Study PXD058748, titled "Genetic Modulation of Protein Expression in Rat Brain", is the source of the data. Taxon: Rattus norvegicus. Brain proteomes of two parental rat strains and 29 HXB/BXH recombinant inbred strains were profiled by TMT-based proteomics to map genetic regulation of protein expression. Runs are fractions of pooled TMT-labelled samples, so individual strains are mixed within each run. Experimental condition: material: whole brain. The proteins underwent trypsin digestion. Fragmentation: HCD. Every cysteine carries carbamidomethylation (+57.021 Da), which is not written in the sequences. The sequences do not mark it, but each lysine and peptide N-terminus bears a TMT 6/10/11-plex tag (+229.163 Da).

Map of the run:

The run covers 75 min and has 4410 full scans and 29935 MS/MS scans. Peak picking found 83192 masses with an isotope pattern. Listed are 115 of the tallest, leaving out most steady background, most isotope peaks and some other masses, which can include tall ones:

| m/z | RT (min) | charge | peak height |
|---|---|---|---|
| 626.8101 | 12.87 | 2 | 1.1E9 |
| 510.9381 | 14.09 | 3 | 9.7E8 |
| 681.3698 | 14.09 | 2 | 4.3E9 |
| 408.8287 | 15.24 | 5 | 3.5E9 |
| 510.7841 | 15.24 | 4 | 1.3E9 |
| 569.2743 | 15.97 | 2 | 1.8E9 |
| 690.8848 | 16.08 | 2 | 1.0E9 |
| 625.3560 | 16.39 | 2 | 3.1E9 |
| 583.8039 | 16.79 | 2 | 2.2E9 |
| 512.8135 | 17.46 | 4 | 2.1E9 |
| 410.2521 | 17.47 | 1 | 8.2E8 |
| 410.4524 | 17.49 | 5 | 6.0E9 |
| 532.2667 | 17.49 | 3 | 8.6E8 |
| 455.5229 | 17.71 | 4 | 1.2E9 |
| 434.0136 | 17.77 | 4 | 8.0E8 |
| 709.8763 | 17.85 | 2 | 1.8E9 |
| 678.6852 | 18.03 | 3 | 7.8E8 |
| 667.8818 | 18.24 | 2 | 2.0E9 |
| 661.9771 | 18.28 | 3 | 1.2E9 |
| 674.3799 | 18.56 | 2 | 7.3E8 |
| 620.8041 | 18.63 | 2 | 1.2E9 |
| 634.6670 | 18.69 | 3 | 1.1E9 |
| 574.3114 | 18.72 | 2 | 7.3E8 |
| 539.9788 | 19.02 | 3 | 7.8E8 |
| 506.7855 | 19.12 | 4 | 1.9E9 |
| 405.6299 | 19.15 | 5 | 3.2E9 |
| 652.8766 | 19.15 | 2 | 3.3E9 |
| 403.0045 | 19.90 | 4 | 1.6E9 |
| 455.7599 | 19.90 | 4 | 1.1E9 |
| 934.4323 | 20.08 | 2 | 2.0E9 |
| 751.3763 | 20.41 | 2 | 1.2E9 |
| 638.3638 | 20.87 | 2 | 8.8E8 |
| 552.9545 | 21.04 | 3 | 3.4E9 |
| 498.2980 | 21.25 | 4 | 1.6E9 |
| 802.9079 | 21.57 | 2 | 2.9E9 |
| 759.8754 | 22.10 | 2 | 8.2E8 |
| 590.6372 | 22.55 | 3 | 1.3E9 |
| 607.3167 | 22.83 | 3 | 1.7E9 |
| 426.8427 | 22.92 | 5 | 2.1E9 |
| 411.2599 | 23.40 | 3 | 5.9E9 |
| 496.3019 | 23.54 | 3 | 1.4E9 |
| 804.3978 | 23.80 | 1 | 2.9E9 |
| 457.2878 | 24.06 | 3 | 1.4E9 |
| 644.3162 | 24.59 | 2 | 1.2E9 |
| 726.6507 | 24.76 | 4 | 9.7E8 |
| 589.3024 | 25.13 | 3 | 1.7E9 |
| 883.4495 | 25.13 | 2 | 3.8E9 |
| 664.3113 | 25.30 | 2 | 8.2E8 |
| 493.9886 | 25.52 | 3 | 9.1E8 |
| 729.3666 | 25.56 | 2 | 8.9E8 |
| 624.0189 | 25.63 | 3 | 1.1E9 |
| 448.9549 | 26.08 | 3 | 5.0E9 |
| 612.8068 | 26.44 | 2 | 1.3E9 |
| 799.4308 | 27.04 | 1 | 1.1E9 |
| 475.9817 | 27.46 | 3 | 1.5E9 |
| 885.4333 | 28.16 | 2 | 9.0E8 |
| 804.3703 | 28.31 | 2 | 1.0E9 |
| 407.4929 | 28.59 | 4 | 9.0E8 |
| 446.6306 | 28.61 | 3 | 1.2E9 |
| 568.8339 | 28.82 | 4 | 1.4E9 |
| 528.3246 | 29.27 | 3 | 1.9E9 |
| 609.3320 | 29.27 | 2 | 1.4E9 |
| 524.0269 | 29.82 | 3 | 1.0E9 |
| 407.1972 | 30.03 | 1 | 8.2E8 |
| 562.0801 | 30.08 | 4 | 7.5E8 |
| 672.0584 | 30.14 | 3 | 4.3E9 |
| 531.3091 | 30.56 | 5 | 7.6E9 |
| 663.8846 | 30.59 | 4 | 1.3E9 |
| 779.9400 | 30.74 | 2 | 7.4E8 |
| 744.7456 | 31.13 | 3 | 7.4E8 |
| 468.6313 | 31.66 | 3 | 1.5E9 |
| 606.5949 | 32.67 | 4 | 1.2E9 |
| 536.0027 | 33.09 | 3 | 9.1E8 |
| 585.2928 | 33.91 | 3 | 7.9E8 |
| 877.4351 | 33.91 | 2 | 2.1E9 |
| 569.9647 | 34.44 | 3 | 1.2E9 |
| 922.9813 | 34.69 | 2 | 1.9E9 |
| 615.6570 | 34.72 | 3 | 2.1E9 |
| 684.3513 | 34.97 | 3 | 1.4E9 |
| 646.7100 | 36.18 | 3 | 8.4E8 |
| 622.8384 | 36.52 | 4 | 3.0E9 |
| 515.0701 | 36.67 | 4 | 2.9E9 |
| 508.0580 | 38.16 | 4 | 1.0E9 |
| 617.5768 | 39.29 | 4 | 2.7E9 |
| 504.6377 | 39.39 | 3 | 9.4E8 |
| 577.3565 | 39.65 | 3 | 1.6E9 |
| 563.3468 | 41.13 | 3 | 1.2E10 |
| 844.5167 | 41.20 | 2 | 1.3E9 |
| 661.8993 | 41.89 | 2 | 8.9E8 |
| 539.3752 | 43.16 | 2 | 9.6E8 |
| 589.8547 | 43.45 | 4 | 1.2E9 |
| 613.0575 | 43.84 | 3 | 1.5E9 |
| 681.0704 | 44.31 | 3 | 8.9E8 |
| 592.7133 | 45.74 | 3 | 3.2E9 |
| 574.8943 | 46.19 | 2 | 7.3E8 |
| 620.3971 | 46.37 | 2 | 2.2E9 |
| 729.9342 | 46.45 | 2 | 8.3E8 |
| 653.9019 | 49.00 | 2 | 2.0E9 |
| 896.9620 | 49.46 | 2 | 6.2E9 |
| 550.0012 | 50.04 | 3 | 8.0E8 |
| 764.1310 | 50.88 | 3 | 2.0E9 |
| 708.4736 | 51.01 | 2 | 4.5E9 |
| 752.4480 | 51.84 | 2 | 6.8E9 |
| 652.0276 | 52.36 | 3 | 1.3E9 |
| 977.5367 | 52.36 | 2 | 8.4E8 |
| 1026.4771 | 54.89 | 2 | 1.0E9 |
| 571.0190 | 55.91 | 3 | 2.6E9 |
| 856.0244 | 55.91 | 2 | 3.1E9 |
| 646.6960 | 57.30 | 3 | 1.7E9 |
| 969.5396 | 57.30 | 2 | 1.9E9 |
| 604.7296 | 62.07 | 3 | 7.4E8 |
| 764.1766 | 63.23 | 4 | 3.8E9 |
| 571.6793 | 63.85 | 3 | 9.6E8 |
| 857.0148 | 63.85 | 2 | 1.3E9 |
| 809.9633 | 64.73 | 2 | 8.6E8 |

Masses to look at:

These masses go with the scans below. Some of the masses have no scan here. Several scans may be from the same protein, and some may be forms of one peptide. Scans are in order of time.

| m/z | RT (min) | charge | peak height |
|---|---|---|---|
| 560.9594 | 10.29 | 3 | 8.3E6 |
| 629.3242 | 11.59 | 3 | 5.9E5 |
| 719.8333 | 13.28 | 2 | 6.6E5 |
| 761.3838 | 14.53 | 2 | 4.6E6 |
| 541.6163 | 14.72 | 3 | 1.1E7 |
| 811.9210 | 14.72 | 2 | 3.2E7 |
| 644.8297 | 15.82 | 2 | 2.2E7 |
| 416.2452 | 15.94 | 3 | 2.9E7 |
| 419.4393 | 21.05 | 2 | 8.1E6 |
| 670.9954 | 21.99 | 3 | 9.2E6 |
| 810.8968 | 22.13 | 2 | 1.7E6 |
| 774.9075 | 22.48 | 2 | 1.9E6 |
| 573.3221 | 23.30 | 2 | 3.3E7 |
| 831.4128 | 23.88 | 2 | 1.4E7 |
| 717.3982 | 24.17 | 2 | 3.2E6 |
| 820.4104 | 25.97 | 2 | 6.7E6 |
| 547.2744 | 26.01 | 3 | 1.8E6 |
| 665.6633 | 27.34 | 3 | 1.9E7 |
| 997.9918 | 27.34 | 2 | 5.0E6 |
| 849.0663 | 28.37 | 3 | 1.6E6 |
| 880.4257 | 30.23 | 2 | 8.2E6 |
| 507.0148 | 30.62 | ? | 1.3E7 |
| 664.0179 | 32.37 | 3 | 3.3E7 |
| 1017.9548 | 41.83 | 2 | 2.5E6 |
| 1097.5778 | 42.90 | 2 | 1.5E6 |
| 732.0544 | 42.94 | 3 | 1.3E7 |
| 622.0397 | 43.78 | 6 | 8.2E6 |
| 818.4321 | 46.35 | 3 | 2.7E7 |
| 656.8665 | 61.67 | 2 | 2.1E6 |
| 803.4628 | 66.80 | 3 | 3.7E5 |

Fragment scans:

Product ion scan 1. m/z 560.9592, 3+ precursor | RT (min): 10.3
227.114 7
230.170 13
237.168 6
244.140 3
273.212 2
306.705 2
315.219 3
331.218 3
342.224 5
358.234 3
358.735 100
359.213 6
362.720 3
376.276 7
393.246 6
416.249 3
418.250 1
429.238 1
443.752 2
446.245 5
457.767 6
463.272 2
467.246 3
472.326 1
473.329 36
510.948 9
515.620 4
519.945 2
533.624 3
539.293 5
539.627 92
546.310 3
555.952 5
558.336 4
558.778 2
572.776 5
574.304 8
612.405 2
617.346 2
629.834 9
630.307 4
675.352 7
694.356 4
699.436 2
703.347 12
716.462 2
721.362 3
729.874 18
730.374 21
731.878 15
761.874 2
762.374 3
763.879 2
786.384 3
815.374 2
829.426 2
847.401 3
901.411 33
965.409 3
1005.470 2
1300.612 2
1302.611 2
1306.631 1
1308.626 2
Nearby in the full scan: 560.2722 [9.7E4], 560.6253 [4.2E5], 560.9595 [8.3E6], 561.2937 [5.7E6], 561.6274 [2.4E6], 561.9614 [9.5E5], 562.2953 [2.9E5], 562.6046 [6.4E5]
Peptide matches:
- ESQEM[Oxidation]DSRPK	secure
Source protein: Adaptin ear-binding coat-associated protein 1 (Necap1, P69682)
Fragment assignments:
  358.735 y4²⁺
  539.627 p-CH4SO³⁺
  473.329 y2
  901.411 b6-CH4SO
  230.170 whole tag
  703.347 b4
  574.304 b3
  675.352 a4
  376.276 y1
  237.168 y2²⁺
  359.213 b1
  446.245 b2
  786.384 b5-CH4SO
  331.218 a1
  546.310 a3
  416.249 y5²⁺
  965.409 b6
  315.219 y3²⁺
  699.436 y4-NH3
  306.705 y3-NH3²⁺
  716.462 y4
  612.405 y3-NH3
  418.250 a2

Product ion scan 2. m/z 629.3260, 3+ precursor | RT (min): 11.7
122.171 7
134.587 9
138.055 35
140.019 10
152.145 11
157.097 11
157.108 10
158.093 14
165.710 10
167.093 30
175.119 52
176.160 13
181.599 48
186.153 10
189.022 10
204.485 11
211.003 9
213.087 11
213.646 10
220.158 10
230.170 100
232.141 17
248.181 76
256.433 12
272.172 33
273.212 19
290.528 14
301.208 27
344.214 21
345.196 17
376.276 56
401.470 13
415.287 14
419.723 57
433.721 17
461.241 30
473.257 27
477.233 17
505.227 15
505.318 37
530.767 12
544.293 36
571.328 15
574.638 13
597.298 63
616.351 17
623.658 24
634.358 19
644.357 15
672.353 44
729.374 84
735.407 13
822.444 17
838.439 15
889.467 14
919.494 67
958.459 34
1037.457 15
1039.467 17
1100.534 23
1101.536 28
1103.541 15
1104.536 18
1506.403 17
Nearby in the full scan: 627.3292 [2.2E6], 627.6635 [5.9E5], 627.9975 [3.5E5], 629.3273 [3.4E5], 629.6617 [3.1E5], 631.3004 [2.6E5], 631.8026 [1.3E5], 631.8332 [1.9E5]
Peptide matches:
- DQAQGHTPSTEEK	secure
Source protein: AP-4 complex subunit epsilon (Ap4e1, A0ABK0M9P9)
Fragment assignments:
  230.170 whole tag
  729.374 b5
  919.494 y6
  376.276 y1
  672.353 b4
  505.318 y2
  544.293 b3
  473.257 b2
  623.658 p-NH3³⁺
  634.358 y3
  345.196 b1
  822.444 y5
  433.721 b6²⁺
  616.351 y3-H2O
  644.357 a4
  735.407 y4

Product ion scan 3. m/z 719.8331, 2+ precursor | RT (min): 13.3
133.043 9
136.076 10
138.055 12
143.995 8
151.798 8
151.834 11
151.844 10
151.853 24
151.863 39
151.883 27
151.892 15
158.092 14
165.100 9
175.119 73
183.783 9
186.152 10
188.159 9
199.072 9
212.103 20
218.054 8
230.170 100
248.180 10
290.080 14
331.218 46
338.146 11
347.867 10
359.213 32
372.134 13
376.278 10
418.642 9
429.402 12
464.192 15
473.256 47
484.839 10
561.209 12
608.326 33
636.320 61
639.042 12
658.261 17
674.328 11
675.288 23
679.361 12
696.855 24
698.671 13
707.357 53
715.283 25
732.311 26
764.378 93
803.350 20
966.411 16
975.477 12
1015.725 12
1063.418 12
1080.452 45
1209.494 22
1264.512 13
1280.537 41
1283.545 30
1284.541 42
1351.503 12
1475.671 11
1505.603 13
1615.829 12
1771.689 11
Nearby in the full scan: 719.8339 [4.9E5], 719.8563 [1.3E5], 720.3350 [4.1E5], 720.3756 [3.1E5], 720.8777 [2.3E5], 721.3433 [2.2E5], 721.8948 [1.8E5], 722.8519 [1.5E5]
Peptide matches:
- ENYAGPNCER	secure
Source protein: Laminin subunit alpha-4 (Lama4, F1LTF8)
Fragment assignments:
  230.170 whole tag
  764.378 b5
  175.119 y1
  636.320 b3
  707.357 b4
  473.256 b2
  331.218 a1
  1080.452 y9
  608.326 a3
  359.213 b1
  732.311 y6
  715.283 y6-NH3
  675.288 y5
  212.103 int(PN)
  803.350 y7
  658.261 y5-NH3
  966.411 y8
  464.192 y3
  290.080 int(CE)
  158.092 y1-NH3
  372.134 int(PNC)
  679.361 a4
  561.209 y4-NH3
  1063.418 y9-NH3
  975.477 b7
  338.146 y5²⁺
  136.076 imm Y
  133.043 imm C(cam)

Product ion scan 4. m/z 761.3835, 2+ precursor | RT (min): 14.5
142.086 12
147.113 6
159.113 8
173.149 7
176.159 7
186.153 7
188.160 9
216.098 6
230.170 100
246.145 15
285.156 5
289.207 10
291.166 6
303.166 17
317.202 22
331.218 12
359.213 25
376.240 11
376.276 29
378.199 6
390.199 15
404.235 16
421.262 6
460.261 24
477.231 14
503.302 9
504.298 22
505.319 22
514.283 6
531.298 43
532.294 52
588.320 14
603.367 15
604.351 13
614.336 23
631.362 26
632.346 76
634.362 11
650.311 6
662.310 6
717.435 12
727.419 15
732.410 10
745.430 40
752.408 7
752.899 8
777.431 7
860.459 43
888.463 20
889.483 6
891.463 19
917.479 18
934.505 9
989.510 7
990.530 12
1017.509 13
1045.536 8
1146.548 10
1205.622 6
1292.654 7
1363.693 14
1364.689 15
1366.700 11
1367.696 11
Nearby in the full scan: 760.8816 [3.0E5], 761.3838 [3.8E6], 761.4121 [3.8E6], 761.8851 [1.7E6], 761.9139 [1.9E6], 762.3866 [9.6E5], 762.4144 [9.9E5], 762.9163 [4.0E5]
Peptide matches:
- TEATLEDEQTR	probable
Source protein: Ribosome-binding protein 1 (Rrbp1, F1M853)
Fragment assignments:
  230.170 whole tag
  632.346 b4
  531.298 b3
  745.430 b5
  460.261 b2
  614.336 b4-H2O
  727.419 b5-H2O
  604.351 a4
  331.218 b1
  717.435 a5
  503.302 a3
Likely co-fragmented peptide: SSQVEQEEK (2+, m/z 761.41): y1 376.276, b2 404.235, y2 505.319, b3 532.294, b4 631.362, y3 634.362, b6 888.463, y5 891.463, y6 990.530, b7 1017.509, b8 1146.548, y8 1205.622

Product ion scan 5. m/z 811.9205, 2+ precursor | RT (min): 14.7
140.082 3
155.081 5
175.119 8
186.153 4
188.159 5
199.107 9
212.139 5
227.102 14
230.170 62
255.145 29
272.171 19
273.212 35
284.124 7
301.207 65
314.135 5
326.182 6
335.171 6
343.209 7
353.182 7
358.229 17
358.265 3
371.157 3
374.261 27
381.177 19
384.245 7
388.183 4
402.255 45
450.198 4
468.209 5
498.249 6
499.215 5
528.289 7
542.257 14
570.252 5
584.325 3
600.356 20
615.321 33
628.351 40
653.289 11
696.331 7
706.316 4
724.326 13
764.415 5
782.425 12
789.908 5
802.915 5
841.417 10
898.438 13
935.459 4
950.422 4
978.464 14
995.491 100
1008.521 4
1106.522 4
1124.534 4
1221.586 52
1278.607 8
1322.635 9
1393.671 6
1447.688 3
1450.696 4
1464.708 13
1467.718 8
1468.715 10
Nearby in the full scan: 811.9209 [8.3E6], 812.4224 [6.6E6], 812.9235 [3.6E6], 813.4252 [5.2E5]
Peptide matches:
- ATPEPGPESGQAPR	secure
Source protein: C2 calcium-dependent domain containing 4C (C2cd4c, A0ABK0LDH7)
Fragment assignments:
  995.491 y10
  301.207 b1
  230.170 whole tag
  1221.586 y12
  402.255 b2
  628.351 b4
  273.212 a1
  615.321 y6
  255.145 y2-NH3
  374.261 a2
  600.356 a4
  381.177 int(PEPG)
  272.171 y2
  227.102 int(PE)
  978.464 y10-NH3
  898.438 y9
  782.425 b6
  841.417 y8
  199.107 int(TP)
  1322.635 y13
  175.119 y1
  284.124 int(EPG)
  528.289 y5
  384.245 b2-H2O
  343.209 y3
  326.182 y3-NH3
  498.249 y10²⁺
  764.415 b6-H2O
  468.209 int(PGPES)
  802.915 p-H2O²⁺
  499.215 int(PESGQ)
  155.081 int(PG)
  570.252 int(PESGQA)
  314.135 int(PES)
  1124.534 y11
  1008.521 b8
  1106.522 y11-H2O
  371.157 int(GPES)

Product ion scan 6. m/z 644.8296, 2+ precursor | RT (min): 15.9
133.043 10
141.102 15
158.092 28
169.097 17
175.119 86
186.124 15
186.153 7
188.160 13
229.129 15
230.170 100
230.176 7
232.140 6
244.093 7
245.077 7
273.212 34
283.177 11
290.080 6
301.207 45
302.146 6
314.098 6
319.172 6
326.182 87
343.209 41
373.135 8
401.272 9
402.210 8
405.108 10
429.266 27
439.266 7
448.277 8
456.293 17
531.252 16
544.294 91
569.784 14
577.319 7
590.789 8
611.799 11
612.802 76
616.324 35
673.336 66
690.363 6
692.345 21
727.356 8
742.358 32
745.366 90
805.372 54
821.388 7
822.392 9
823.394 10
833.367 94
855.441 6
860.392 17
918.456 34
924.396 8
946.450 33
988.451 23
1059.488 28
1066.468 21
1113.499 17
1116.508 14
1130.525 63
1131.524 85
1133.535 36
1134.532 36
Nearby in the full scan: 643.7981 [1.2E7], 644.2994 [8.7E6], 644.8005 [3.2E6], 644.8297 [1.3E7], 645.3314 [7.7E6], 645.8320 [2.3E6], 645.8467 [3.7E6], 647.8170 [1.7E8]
Peptide matches:
- AQDECLPAR	secure
Source protein: Histidine-rich glycoprotein (Hrgl1, A6JS41)
Fragment assignments:
  230.170 whole tag
  833.367 b5
  544.294 b3
  745.366 y6
  326.182 y3-NH3
  175.119 y1
  673.336 b4
  805.372 a5
  301.207 b1
  343.209 y3
  616.324 y5
  273.212 a1
  918.456 a6
  946.450 b6
  158.092 y1-NH3
  429.266 b2
  988.451 y8
  169.097 int(PA)
  860.392 y7
  456.293 y4
  141.102 int(PA-CO)
  229.129 y2-NH3
  405.108 int(DEC)
  133.043 imm C(cam)
  401.272 a2
  727.356 y6-H2O
  373.135 int(QDE)
  244.093 int(QD)
  439.266 y4-NH3
  245.077 int(DE)
  290.080 int(EC)
Likely co-fragmented peptide: AFEDEM[Oxidation]SGR (2+, m/z 643.80): y2 232.140, y3 319.172, b2 448.277, b3 577.319, b4 692.345, b5 821.388

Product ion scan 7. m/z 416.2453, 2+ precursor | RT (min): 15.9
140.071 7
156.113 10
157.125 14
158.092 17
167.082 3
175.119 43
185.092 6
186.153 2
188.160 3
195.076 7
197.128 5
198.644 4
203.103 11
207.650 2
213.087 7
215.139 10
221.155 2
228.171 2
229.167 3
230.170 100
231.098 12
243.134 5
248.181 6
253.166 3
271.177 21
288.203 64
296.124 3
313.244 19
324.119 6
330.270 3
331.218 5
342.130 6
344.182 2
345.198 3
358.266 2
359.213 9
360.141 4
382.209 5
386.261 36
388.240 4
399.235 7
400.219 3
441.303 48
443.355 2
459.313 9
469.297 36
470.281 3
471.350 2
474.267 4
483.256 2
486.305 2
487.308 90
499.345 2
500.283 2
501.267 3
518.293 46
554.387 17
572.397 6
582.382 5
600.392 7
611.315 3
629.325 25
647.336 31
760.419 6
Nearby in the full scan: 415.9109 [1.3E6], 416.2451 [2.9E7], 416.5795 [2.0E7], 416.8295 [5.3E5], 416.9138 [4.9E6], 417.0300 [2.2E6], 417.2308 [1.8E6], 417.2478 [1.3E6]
Peptide matches: none found

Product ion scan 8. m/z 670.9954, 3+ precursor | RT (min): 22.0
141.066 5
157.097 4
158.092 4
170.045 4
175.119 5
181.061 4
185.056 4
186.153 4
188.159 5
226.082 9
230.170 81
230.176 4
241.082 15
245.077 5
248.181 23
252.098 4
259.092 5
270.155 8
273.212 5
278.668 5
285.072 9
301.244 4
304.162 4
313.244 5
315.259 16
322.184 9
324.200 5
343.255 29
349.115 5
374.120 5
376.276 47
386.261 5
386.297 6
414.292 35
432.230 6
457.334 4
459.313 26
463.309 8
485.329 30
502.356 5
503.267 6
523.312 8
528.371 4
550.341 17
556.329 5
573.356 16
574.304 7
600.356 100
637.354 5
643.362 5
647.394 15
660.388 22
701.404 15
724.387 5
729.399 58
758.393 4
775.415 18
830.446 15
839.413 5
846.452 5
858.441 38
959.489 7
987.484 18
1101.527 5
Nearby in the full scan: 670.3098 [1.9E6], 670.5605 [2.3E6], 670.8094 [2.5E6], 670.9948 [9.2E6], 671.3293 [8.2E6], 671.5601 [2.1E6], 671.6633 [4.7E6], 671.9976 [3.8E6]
Peptide matches:
- LAADEEENADSNM[Oxidation]K	secure
Source protein: Transferrin receptor protein 1 (Tfrc, Q99376)
Fragment assignments:
  600.356 b4
  230.170 whole tag
  729.399 b5
  376.276 y1
  858.441 b6
  414.292 b2
  485.329 b3
  343.255 b1
  459.313 y2-CH4SO
  660.388 y4-CH4SO
  775.415 y5-CH4SO
  987.484 b7
  573.356 y3-CH4SO
  315.259 a1
  241.082 int(EE-H2O)
  701.404 a5
  830.446 a6
  523.312 y2
  959.489 a7
  386.297 a2
  846.452 y6-CH4SO
  724.387 y4
  245.077 int(DE)
  637.354 y3
  1101.527 b8
  374.120 int(DEE)
  839.413 y5
  259.092 int(EE)
  457.334 a3

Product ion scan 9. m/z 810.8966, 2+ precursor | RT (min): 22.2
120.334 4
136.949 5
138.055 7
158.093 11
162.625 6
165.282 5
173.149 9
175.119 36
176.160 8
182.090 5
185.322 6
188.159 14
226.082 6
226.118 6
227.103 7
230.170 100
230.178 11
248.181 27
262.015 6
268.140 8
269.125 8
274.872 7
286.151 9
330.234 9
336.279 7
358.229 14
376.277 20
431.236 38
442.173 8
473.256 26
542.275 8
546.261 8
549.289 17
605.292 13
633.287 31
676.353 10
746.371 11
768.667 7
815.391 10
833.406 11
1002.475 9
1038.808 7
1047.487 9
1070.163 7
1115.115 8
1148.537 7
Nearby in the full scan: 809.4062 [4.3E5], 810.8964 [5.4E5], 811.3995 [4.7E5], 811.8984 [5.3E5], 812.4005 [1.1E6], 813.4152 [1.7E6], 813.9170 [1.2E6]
Peptide matches:
- QDCISLEDQQR	secure
Source protein: E3 ubiquitin-protein ligase (Dtx3l, D3Z8X6)
Fragment assignments:
  230.170 whole tag
  431.236 y3
  175.119 y1
  633.287 b3
  473.256 b2
  358.229 b1
  605.292 a3
  158.093 y1-NH3
  746.371 b4
  833.406 b5
  815.391 b5-H2O
  286.151 y2-NH3
  330.234 a1
  546.261 y4
  1148.537 y9

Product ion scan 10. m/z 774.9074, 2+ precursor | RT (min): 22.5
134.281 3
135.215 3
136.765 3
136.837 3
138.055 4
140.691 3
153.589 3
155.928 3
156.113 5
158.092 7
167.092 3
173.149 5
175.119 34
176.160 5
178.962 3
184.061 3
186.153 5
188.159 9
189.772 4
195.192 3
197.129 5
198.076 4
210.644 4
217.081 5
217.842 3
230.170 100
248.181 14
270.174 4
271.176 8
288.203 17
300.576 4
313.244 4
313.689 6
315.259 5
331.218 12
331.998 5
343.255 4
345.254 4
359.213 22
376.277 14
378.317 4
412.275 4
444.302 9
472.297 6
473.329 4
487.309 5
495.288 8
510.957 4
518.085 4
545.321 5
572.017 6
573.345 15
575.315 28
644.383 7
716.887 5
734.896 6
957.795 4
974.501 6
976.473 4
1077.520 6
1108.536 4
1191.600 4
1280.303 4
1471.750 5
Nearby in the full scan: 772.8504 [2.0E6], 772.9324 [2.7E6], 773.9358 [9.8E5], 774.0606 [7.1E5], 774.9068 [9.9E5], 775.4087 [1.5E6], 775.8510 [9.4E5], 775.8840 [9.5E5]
Peptide matches:
- EITAQSDASEIR	secure
Source protein: Circadian locomoter output cycles protein kaput (Clock, Q9WVS9)
Fragment assignments:
  230.170 whole tag
  175.119 y1
  575.315 y5
  359.213 b1
  288.203 y2
  573.345 b3
  331.218 a1
  444.302 a2
  271.176 y2-NH3
  158.092 y1-NH3
  644.383 b4
  1077.520 y10
  472.297 b2
  974.501 b7
  976.473 y9

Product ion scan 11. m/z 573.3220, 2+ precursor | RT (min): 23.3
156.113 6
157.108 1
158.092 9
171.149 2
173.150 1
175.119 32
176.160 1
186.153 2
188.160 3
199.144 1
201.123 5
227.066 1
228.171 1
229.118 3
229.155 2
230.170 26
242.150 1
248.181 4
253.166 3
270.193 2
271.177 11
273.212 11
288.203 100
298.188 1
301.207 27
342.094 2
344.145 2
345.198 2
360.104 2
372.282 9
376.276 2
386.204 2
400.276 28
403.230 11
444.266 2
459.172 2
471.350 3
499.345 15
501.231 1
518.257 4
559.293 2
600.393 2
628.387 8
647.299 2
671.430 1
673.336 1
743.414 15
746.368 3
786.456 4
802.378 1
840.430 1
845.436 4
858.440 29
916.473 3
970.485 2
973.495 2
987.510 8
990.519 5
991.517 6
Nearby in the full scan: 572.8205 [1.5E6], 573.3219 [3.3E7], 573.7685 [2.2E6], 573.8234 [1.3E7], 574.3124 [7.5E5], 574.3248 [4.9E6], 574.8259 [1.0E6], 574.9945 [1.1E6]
Peptide matches:
- AVVEDDLR	secure
Source protein: Arf-GAP with GTPase, ANK repeat and PH domain-containing protein 3 (Agap3, A0A0G2K2D4)
Fragment assignments:
  288.203 y2
  175.119 y1
  858.440 b6
  400.276 b2
  301.207 b1
  230.170 whole tag
  499.345 b3
  743.414 b5
  403.230 y3
  271.177 y2-NH3
  273.212 a1
  372.282 a2
  158.092 y1-NH3
  628.387 b4
  201.123 int(VE-CO)
  845.436 y7
  518.257 y4
  471.350 a3
  746.368 y6
  229.118 int(VE)
  360.104 int(EDD)
  459.172 int(VEDD)
  342.094 int(EDD-H2O)
  600.393 a4
  171.149 int(VV-CO)
  344.145 int(VED)
  647.299 y5
  386.204 y3-NH3
  270.193 y2-H2O
  840.430 b6-H2O
  157.108 y1-H2O
  199.144 int(VV)
  501.231 y4-NH3

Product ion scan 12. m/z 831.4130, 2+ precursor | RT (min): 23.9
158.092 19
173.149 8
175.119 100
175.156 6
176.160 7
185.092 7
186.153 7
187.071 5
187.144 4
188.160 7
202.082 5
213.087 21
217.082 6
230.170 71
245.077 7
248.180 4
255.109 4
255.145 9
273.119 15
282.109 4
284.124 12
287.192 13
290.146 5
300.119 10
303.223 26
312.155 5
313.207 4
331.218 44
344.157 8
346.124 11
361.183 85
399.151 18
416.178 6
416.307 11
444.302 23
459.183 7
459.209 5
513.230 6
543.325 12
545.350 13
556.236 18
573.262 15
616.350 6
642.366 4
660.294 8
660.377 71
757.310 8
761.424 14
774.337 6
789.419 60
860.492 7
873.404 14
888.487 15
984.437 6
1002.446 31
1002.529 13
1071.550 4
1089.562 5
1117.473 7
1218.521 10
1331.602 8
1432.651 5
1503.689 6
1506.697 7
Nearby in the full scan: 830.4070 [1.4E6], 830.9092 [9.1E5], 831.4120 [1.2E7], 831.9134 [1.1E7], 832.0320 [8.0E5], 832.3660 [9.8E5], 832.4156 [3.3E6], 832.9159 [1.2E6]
Peptide matches:
- TLTDEVNSPDADR	secure
Source protein: SWI/SNF related, matrix associated, actin dependent regulator of chromatin, subfamily c, member 2 (Smarcc2, D4A510)
Fragment assignments:
  175.119 y1
  361.183 y3
  230.170 whole tag
  660.377 b4
  789.419 b5
  331.218 b1
  1002.446 y9
  303.223 a1
  444.302 b2
  213.087 int(PD)
  158.092 y1-NH3
  556.236 y5-NH3
  399.151 int(PDAD)
  273.119 y2-NH3
  573.262 y5
  888.487 b6
  873.404 y8
  761.424 a5
  545.350 b3
  1002.529 b7
  284.124 int(PDA)
  346.124 int(TDE)
  416.307 a2
  1218.521 y11
  300.119 int(SPD)
  344.157 y3-NH3
  660.294 y6
  757.310 y7-NH3
  1331.602 y12
  860.492 a6
  459.183 y4-NH3
  1117.473 y10
  245.077 int(DE)
  185.092 int(SP)
  217.082 int(TD)
  984.437 y9-H2O
  774.337 y7
  290.146 y2
  1089.562 b8
  187.071 int(DA)
  202.082 int(NS)
  459.209 int(LTDE)
  642.366 b4-H2O
  1071.550 b8-H2O
  282.109 int(SPD-H2O)

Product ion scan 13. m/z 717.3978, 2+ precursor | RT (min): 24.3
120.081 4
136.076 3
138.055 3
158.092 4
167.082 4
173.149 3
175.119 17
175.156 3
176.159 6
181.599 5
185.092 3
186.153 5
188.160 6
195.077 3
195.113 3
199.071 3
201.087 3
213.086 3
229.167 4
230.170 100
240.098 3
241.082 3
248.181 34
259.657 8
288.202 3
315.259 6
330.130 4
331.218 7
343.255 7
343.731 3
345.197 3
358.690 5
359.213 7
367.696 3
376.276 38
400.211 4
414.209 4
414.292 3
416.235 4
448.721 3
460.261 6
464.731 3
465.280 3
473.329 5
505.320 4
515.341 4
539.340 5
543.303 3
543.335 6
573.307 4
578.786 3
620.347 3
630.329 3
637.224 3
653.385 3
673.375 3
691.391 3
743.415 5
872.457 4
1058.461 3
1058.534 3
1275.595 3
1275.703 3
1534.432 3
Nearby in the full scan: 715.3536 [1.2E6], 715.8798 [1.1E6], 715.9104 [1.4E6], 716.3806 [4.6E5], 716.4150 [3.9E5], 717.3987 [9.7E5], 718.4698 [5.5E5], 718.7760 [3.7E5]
Peptide matches:
- LAEAEEADK	secure
Source protein: Transferrin receptor protein 1 (Tfrc, Q99376)
Fragment assignments:
  230.170 whole tag
  376.276 y1
  343.255 b1
  543.335 b3
  315.259 a1
  743.415 b5
  872.457 b6
  515.341 a3
  673.375 y4-H2O
  414.292 b2

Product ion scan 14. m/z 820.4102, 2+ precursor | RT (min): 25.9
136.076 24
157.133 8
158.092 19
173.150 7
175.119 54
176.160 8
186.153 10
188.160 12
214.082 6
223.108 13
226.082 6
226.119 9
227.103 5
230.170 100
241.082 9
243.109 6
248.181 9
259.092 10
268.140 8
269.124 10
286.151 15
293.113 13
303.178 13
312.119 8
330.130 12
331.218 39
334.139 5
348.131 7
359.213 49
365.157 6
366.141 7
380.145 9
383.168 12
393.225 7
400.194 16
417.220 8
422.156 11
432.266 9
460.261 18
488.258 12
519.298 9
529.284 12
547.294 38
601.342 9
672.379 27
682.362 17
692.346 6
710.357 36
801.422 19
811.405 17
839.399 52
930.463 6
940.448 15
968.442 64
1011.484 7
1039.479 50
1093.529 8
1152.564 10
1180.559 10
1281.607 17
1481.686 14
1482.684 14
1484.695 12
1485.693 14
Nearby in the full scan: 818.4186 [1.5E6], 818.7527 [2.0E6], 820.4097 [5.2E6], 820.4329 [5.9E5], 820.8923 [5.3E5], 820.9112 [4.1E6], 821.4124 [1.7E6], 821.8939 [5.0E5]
Peptide matches:
- ETSYEEALANQR	secure
Source protein: Ribosome-binding protein 1 (Rrbp1, F1M853)
Fragment assignments:
  230.170 whole tag
  968.442 b6
  175.119 y1
  839.399 b5
  1039.479 b7
  359.213 b1
  331.218 a1
  547.294 b3
  710.357 b4
  672.379 y6
  136.076 imm Y
  801.422 y7
  158.092 y1-NH3
  460.261 b2
  1281.607 y11
  682.362 a4
  811.405 p-H2O²⁺
  400.194 y3-NH3
  286.151 y2-NH3
  940.448 a6
  293.113 int(YE)
  303.178 y2
  330.130 int(EEA)
  529.284 b3-H2O
  488.258 y4
  422.156 int(YEE)
  1180.559 y10
  1152.564 b8
  259.092 int(EE)
  519.298 a3
  380.145 int(SYE)
  241.082 int(EE-H2O)
  432.266 a2
  601.342 y5
  417.220 y3
  1093.529 y9
  312.119 int(EEA-H2O)
  1011.484 a7
  692.346 b4-H2O
  243.109 int(NQ)
  930.463 y8

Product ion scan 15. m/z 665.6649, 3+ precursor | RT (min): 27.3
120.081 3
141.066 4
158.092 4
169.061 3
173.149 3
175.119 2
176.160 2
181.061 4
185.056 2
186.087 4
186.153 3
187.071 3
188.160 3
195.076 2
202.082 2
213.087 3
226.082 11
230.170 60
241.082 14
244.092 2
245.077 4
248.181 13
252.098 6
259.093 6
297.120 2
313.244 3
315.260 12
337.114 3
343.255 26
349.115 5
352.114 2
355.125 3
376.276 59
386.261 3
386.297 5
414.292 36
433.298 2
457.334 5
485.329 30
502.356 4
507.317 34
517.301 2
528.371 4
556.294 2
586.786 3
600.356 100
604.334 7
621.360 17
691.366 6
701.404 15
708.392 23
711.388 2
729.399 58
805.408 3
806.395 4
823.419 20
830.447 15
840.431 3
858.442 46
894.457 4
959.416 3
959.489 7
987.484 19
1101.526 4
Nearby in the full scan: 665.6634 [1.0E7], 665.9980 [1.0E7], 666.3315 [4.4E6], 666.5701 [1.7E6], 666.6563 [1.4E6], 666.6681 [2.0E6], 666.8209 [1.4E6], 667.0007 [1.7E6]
Compared with scan 8, the neutral mass is about 15.99 Da lighter. Shared peaks include scan 8's b2, b3, b4, b5, b6, b7, b8 and y1. Shifted by that mass: that scan's y2 to 507.317, y3 to 621.360, y4 to 708.392, y5 to 823.419.
Peptide matches:
- LAADEEENADSNMK	secure
Source protein: Transferrin receptor protein 1 (Tfrc, Q99376)
Fragment assignments:
  600.356 b4
  230.170 whole tag
  376.276 y1
  729.399 b5
  858.442 b6
  414.292 b2
  507.317 y2
  485.329 b3
  343.255 b1
  708.392 y4
  823.419 y5
  987.484 b7
  621.360 y3
  701.404 a5
  830.447 a6
  241.082 int(EE-H2O)
  315.260 a1
  226.082 int(EN-H2O)
  604.334 y3-NH3
  959.489 a7
  691.366 y4-NH3
  259.093 int(EE)
  457.334 a3
  386.297 a2
  1101.526 b8
  894.457 y6
  806.395 y5-NH3
  245.077 int(DE)
  186.087 int(NA)
  158.092 int(NA-CO)
  840.431 b6-H2O
  805.408 y5-H2O
  187.071 int(AD)
  244.092 int(EN)
  711.388 b5-H2O
  202.082 int(SN)

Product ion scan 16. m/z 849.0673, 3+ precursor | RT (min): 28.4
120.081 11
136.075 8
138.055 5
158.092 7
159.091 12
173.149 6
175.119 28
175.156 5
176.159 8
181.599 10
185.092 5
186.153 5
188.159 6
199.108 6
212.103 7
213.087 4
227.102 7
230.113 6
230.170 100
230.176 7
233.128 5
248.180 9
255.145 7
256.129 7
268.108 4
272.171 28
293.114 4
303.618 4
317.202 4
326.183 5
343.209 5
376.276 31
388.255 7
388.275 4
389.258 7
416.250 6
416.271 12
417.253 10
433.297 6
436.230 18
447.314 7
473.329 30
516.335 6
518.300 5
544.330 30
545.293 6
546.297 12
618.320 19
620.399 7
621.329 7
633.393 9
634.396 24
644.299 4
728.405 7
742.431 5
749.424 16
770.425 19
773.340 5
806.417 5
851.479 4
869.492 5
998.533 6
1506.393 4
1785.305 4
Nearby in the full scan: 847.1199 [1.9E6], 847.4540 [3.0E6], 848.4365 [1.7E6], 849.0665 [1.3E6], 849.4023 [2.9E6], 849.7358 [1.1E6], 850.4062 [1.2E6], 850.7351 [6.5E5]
Peptide matches:
- SVQPEVELSGGSGSGGDEGADEPR	probable
Source protein: Neuron navigator 1 (Nav1, D4A5I4)
Fragment assignments:
  230.170 whole tag
  544.330 b3
  175.119 y1
  272.171 y2
  770.425 b5
  416.271 b2
  158.092 y1-NH3
  255.145 y2-NH3
  998.533 b7
  516.335 a3
  773.340 y7
  742.431 a5
  869.492 b6
  388.275 a2
  644.299 y6
  317.202 b1
  851.479 b6-H2O

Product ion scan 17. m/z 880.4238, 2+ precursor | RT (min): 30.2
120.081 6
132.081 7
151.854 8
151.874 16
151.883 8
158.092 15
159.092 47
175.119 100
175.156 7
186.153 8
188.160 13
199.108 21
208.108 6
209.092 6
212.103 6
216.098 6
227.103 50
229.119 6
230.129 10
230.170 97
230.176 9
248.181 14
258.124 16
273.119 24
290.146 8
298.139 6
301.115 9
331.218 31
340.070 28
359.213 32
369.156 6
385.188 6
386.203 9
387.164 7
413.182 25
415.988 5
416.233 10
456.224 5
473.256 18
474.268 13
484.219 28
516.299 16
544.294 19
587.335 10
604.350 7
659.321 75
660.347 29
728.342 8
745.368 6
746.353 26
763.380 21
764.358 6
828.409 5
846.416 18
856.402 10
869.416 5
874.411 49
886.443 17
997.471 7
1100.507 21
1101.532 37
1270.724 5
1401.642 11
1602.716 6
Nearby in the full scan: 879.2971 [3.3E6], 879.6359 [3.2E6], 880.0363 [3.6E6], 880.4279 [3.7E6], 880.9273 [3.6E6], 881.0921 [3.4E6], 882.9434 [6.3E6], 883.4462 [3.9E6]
Peptide matches:
- EGGADSQPEWALDR	secure
Source protein: Transmembrane prolyl 4-hydroxylase (P4htm, A6I372)
Fragment assignments:
  175.119 y1
  230.170 whole tag
  659.321 b5
  227.103 int(PE)
  874.411 b7
  159.092 imm W
  1101.532 y9
  359.213 b1
  331.218 a1
  660.347 y5
  484.219 int(PEWA)
  746.353 b6
  413.182 int(PEW)
  273.119 y2-NH3
  1100.507 b9
  199.108 int(PE-CO)
  544.294 b4
  846.416 a7
  473.256 b3
  886.443 y7
  258.124 int(WA)
  516.299 a4
  158.092 y1-NH3
  474.268 y4
  1401.642 y13
  856.402 b7-H2O
  416.233 b2
  230.129 int(WA-CO)
  386.203 y3-NH3
  301.115 int(GGAD)
  290.146 y2
  728.342 b6-H2O
  997.471 y8-NH3
  387.164 int(EWA)
  229.119 int(LD)
  216.098 int(SQ)
  369.156 int(EWA-H2O)
  209.092 int(PE-H2O)
  869.416 y7-NH3

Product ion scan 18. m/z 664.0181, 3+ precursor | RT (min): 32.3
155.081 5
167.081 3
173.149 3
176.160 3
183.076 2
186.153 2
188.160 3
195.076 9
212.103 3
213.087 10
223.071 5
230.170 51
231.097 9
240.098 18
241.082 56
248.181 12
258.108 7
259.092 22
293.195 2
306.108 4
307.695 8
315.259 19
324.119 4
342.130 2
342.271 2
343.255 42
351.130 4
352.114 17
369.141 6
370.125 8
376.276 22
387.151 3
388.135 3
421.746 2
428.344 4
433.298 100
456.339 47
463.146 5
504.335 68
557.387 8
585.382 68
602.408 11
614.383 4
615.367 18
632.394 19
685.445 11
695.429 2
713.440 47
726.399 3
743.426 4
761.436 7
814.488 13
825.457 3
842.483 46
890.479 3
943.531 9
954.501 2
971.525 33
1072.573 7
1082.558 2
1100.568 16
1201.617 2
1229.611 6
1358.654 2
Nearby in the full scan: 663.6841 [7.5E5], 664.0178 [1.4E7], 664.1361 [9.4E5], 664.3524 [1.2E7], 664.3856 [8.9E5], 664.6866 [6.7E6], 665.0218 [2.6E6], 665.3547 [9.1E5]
Peptide matches:
- ILEQEEEEEQAGK	secure
Source protein: Arsenite-resistance protein 2 (Srrt, A0A8I6AM26)
Fragment assignments:
  433.298 y2
  504.335 y3
  585.382 b3
  241.082 int(EE-H2O)
  230.170 whole tag
  713.440 b4
  456.339 b2
  842.483 b5
  343.255 b1
  971.525 b6
  376.276 y1
  259.092 int(EE)
  315.259 a1
  632.394 y4
  615.367 y4-NH3
  240.098 int(EQ-H2O)
  1100.568 b7
  814.488 a5
  685.445 a4
  231.097 int(EE-CO)
  943.531 a6
  557.387 a3
  370.125 int(EEE-H2O)
  258.108 int(EQ)
  761.436 y5
  1072.573 a7
  1229.611 b8
  369.141 int(EQE-H2O)
  428.344 a2
  614.383 y4-H2O
  743.426 y5-H2O
  890.479 y6
  388.135 int(EEE)
  825.457 b5-NH3
  387.151 int(EQE)
  1358.654 b9
  1201.617 a8
  695.429 b4-H2O
  954.501 b6-NH3
  1082.558 b7-H2O

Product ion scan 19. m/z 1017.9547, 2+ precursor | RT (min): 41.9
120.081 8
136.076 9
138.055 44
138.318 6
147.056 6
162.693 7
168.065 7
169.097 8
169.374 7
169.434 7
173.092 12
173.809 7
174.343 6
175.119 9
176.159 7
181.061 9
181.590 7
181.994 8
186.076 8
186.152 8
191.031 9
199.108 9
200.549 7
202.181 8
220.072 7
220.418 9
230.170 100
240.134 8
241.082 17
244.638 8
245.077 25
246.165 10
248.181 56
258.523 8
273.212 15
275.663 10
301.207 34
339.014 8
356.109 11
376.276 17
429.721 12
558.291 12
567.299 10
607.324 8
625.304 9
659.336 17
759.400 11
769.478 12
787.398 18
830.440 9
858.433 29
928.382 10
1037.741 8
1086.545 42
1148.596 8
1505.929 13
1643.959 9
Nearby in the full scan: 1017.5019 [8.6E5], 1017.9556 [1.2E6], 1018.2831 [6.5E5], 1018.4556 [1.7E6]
Peptide matches:
- APCTQALDLAEEDEED	probable
Source protein: Metaxin (LOC295241, A6J6C9)
Fragment assignments:
  230.170 whole tag
  1086.545 b8
  301.207 b1
  858.433 b6
  245.077 y2-H2O
  787.398 b5
  659.336 b4
  273.212 a1
  558.291 b3
  759.400 a5
  830.440 a6

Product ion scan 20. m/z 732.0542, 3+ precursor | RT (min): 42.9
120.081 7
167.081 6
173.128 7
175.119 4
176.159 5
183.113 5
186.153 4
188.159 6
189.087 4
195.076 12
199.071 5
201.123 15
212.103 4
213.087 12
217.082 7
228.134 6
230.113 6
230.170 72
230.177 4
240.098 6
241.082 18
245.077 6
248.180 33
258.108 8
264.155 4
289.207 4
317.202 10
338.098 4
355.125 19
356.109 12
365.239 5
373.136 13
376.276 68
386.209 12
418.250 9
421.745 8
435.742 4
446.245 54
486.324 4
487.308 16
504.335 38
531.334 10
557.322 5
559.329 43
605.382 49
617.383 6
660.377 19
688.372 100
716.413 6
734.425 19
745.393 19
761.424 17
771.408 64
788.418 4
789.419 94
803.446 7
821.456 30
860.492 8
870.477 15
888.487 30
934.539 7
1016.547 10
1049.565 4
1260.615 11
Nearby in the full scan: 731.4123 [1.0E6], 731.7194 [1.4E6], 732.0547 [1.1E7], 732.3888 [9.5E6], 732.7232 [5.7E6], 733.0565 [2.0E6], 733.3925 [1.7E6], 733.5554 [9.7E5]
Peptide matches:
- SELETVQEDLSETQK	secure
Source protein: Golgin A3 (Golga3, D3ZLD5)
Fragment assignments:
  688.372 b4
  789.419 b5
  230.170 whole tag
  376.276 y1
  771.408 b5-H2O
  446.245 b2
  605.382 y3
  559.329 b3
  504.335 y2
  888.487 b6
  821.456 y5
  660.377 a4
  734.425 y4
  355.125 int(QED-H2O)
  761.424 a5
  487.308 y2-NH3
  870.477 b6-H2O
  201.123 int(TV)
  373.136 int(QED)
  1260.615 b9
  1016.547 b7
  531.334 a3
  317.202 b1
  418.250 a2
  860.492 a6
  258.108 int(QE)
  803.446 y5-H2O
  173.128 int(TV-CO)
  217.082 int(SE)
  934.539 y6
  230.113 int(TQ)
  716.413 y4-H2O
  228.134 int(VQ)
  245.077 int(ED)
  240.098 int(QE-H2O)
  199.071 int(SE-H2O)
  183.113 int(TV-H2O)
  189.087 int(SE-CO)
  1049.565 y7
  486.324 y2-H2O
  212.103 int(TQ-H2O)
  289.207 a1

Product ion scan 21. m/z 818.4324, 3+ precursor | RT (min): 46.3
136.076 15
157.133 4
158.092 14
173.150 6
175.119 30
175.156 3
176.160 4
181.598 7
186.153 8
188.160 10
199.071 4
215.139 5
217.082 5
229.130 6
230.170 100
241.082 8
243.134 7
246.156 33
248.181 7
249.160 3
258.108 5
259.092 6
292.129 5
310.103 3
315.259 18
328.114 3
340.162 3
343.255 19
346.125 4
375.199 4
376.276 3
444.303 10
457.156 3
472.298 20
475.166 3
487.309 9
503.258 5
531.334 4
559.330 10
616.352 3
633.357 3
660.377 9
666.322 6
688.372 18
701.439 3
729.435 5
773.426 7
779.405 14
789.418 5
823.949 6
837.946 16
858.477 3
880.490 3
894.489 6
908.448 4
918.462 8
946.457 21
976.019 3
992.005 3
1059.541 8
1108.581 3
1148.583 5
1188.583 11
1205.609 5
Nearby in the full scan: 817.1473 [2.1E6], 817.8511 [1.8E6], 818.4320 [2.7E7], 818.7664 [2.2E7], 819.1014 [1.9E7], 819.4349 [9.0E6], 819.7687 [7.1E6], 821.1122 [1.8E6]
Peptide matches:
- LESEEELEKELYQEAR	secure
Source protein: Metaxin (LOC295241, A6J6C9)
Fragment assignments:
  230.170 whole tag
  246.156 y2
  175.119 y1
  946.457 b6
  472.298 b2
  343.255 b1
  315.259 a1
  688.372 b4
  837.946 b10²⁺
  136.076 imm Y
  158.092 y1-NH3
  779.405 y6
  1188.583 b8
  444.303 a2
  559.330 b3
  487.309 int(EK)
  660.377 a4
  1059.541 b7
  918.462 a6
  241.082 int(EE-H2O)
  773.426 b9²⁺
  243.134 int(EL)
  229.130 y2-NH3
  666.322 y5
  259.092 int(EE)
  894.489 b11²⁺
  292.129 int(YQ)
  215.139 int(EL-CO)
  258.108 int(QE)
  729.435 int(ELEK)
  503.258 y4
  217.082 int(ES)
  908.448 y7
  531.334 a3
  199.071 int(ES-H2O)
  346.125 int(ESE)
  375.199 y3
  616.352 int(EKE)
  328.114 int(ESE-H2O)
  976.019 b12²⁺
  633.357 y8²⁺
  475.166 int(ESEE)

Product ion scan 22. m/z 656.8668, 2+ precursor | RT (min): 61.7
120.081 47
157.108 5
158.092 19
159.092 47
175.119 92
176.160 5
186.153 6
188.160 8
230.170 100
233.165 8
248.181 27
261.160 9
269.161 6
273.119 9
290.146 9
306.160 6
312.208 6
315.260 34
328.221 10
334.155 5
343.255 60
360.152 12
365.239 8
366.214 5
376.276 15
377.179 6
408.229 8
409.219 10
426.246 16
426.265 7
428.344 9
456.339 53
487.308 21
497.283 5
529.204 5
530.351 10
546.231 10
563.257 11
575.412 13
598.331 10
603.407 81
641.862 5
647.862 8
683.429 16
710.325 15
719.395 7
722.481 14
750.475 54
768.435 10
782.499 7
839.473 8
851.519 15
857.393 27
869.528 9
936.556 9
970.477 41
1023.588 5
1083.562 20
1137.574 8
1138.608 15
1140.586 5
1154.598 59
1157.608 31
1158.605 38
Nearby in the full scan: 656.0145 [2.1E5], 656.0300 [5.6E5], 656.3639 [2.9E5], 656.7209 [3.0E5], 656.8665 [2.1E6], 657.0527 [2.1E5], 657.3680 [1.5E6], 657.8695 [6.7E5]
Peptide matches:
- LLFFWSDR	secure
Source protein: Egl nine homolog 1 (Egln1, P59722)
Fragment assignments:
  230.170 whole tag
  175.119 y1
  603.407 b3
  343.255 b1
  750.475 b4
  456.339 b2
  120.081 imm F
  159.092 imm W
  970.477 y7
  315.260 a1
  857.393 y6
  158.092 y1-NH3
  710.325 y5
  1138.608 b7
  722.481 a4
  575.412 a3
  360.152 y3-NH3
  563.257 y4
  546.231 y4-NH3
  273.119 y2-NH3
  261.160 int(LF)
  290.146 y2
  936.556 b5
  428.344 a2
  408.229 int(LFF)
  233.165 int(LF-CO)
  647.862 p-H2O²⁺
  377.179 y3
  306.160 int(FW-CO)
  334.155 int(FW)
  157.108 y1-H2O
  1023.588 b6

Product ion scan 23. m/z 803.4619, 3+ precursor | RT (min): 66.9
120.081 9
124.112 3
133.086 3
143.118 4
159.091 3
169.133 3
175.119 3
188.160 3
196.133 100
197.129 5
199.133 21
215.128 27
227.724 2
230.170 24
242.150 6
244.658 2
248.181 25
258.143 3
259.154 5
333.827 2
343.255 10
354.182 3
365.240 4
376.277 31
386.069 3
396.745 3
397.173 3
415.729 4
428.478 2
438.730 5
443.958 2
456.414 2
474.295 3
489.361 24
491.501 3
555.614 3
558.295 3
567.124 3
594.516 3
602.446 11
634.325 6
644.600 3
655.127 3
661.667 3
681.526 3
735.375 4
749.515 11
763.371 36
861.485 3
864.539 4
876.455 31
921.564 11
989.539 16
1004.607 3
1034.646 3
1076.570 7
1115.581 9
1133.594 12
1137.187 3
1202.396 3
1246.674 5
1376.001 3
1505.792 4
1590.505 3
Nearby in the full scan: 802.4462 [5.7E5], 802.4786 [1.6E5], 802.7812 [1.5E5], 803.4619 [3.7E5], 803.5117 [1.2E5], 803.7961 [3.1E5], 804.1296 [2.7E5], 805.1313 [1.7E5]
Peptide matches:
- IMCEILSGLQLGDFLIK	secure
Source protein: histidine--tRNA ligase (Hars2, F1M9C9)
Fragment assignments:
  763.371 b4
  876.455 b5
  376.277 y1
  230.170 whole tag
  489.361 y2
  989.539 b6
  1133.594 b8
  749.515 y4
  602.446 y3
  921.564 y6
  343.255 b1
  1115.581 b8-H2O
  120.081 imm F
  1076.570 b7
  634.325 b3
  242.150 int(LQ)
  1246.674 b9
  864.539 y5
  735.375 a4
  1034.646 y7
  474.295 b2

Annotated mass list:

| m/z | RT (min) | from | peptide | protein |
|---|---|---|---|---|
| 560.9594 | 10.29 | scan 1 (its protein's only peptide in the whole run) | ESQEM[Oxidation]DSRPK | Necap1 (rests on one peptide) |
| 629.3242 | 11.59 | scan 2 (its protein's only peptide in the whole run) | DQAQGHTPSTEEK | Ap4e1 (rests on one peptide) |
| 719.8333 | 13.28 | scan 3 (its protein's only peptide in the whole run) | ENYAGPNCER | Lama4 (rests on one peptide) |
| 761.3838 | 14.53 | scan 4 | TEATLEDEQTR | Rrbp1 |
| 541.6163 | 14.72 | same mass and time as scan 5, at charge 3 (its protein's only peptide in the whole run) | ATPEPGPESGQAPR | C2cd4c (rests on one peptide) |
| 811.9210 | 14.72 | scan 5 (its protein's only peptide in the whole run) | ATPEPGPESGQAPR | C2cd4c (rests on one peptide) |
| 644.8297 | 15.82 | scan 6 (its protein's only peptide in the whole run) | AQDECLPAR | Hrgl1 (rests on one peptide) |
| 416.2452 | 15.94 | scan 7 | unassigned | - |
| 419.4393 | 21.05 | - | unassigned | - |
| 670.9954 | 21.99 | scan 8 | LAADEEENADSNM[Oxidation]K | Tfrc |
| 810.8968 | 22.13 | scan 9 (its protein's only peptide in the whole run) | QDCISLEDQQR | Dtx3l (rests on one peptide) |
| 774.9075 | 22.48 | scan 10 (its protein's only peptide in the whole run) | EITAQSDASEIR | Clock (rests on one peptide) |
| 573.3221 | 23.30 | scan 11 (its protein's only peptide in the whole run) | AVVEDDLR | Agap3 (rests on one peptide) |
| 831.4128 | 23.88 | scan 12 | TLTDEVNSPDADR | Smarcc2 |
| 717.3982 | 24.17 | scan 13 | LAEAEEADK | Tfrc |
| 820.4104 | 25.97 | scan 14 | ETSYEEALANQR | Rrbp1 |
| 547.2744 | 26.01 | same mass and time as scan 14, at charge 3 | ETSYEEALANQR | Rrbp1 |
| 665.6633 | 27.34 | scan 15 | LAADEEENADSNMK | Tfrc |
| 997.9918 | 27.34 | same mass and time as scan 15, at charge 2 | LAADEEENADSNMK | Tfrc |
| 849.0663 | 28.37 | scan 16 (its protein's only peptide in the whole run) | SVQPEVELSGGSGSGGDEGADEPR | Nav1 (rests on one peptide) |
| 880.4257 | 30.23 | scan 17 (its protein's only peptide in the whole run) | EGGADSQPEWALDR | P4htm (rests on one peptide) |
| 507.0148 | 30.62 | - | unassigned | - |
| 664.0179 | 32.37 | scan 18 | ILEQEEEEEQAGK | Srrt |
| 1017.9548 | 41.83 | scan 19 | APCTQALDLAEEDEED | Metaxin (A6J6C9) |
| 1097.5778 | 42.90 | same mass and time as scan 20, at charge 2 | SELETVQEDLSETQK | Golga3 |
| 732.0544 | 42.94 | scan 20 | SELETVQEDLSETQK | Golga3 |
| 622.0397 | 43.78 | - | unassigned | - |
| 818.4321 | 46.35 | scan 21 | LESEEELEKELYQEAR | Metaxin (A6J6C9) |
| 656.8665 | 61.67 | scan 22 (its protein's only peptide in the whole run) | LLFFWSDR | Egln1 (rests on one peptide) |
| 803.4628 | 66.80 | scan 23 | IMCEILSGLQLGDFLIK | Hars2 |

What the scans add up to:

- Scans 4 and 14: 2 peptides of Ribosome-binding protein 1 (Rrbp1, F1M853). These scans cover residues 35-46 and 1340-1350 of its 1453 residues.
- Scans 8, 13 and 15: 2 peptides of Transferrin receptor protein 1 (Tfrc, Q99376). These scans cover residues 40-53 and 101-109 of its 761 residues.
- Scans 19 and 21: 2 peptides of Metaxin (LOC295241, A6J6C9). These scans cover residues 163-178 and 306-321 of its 321 residues.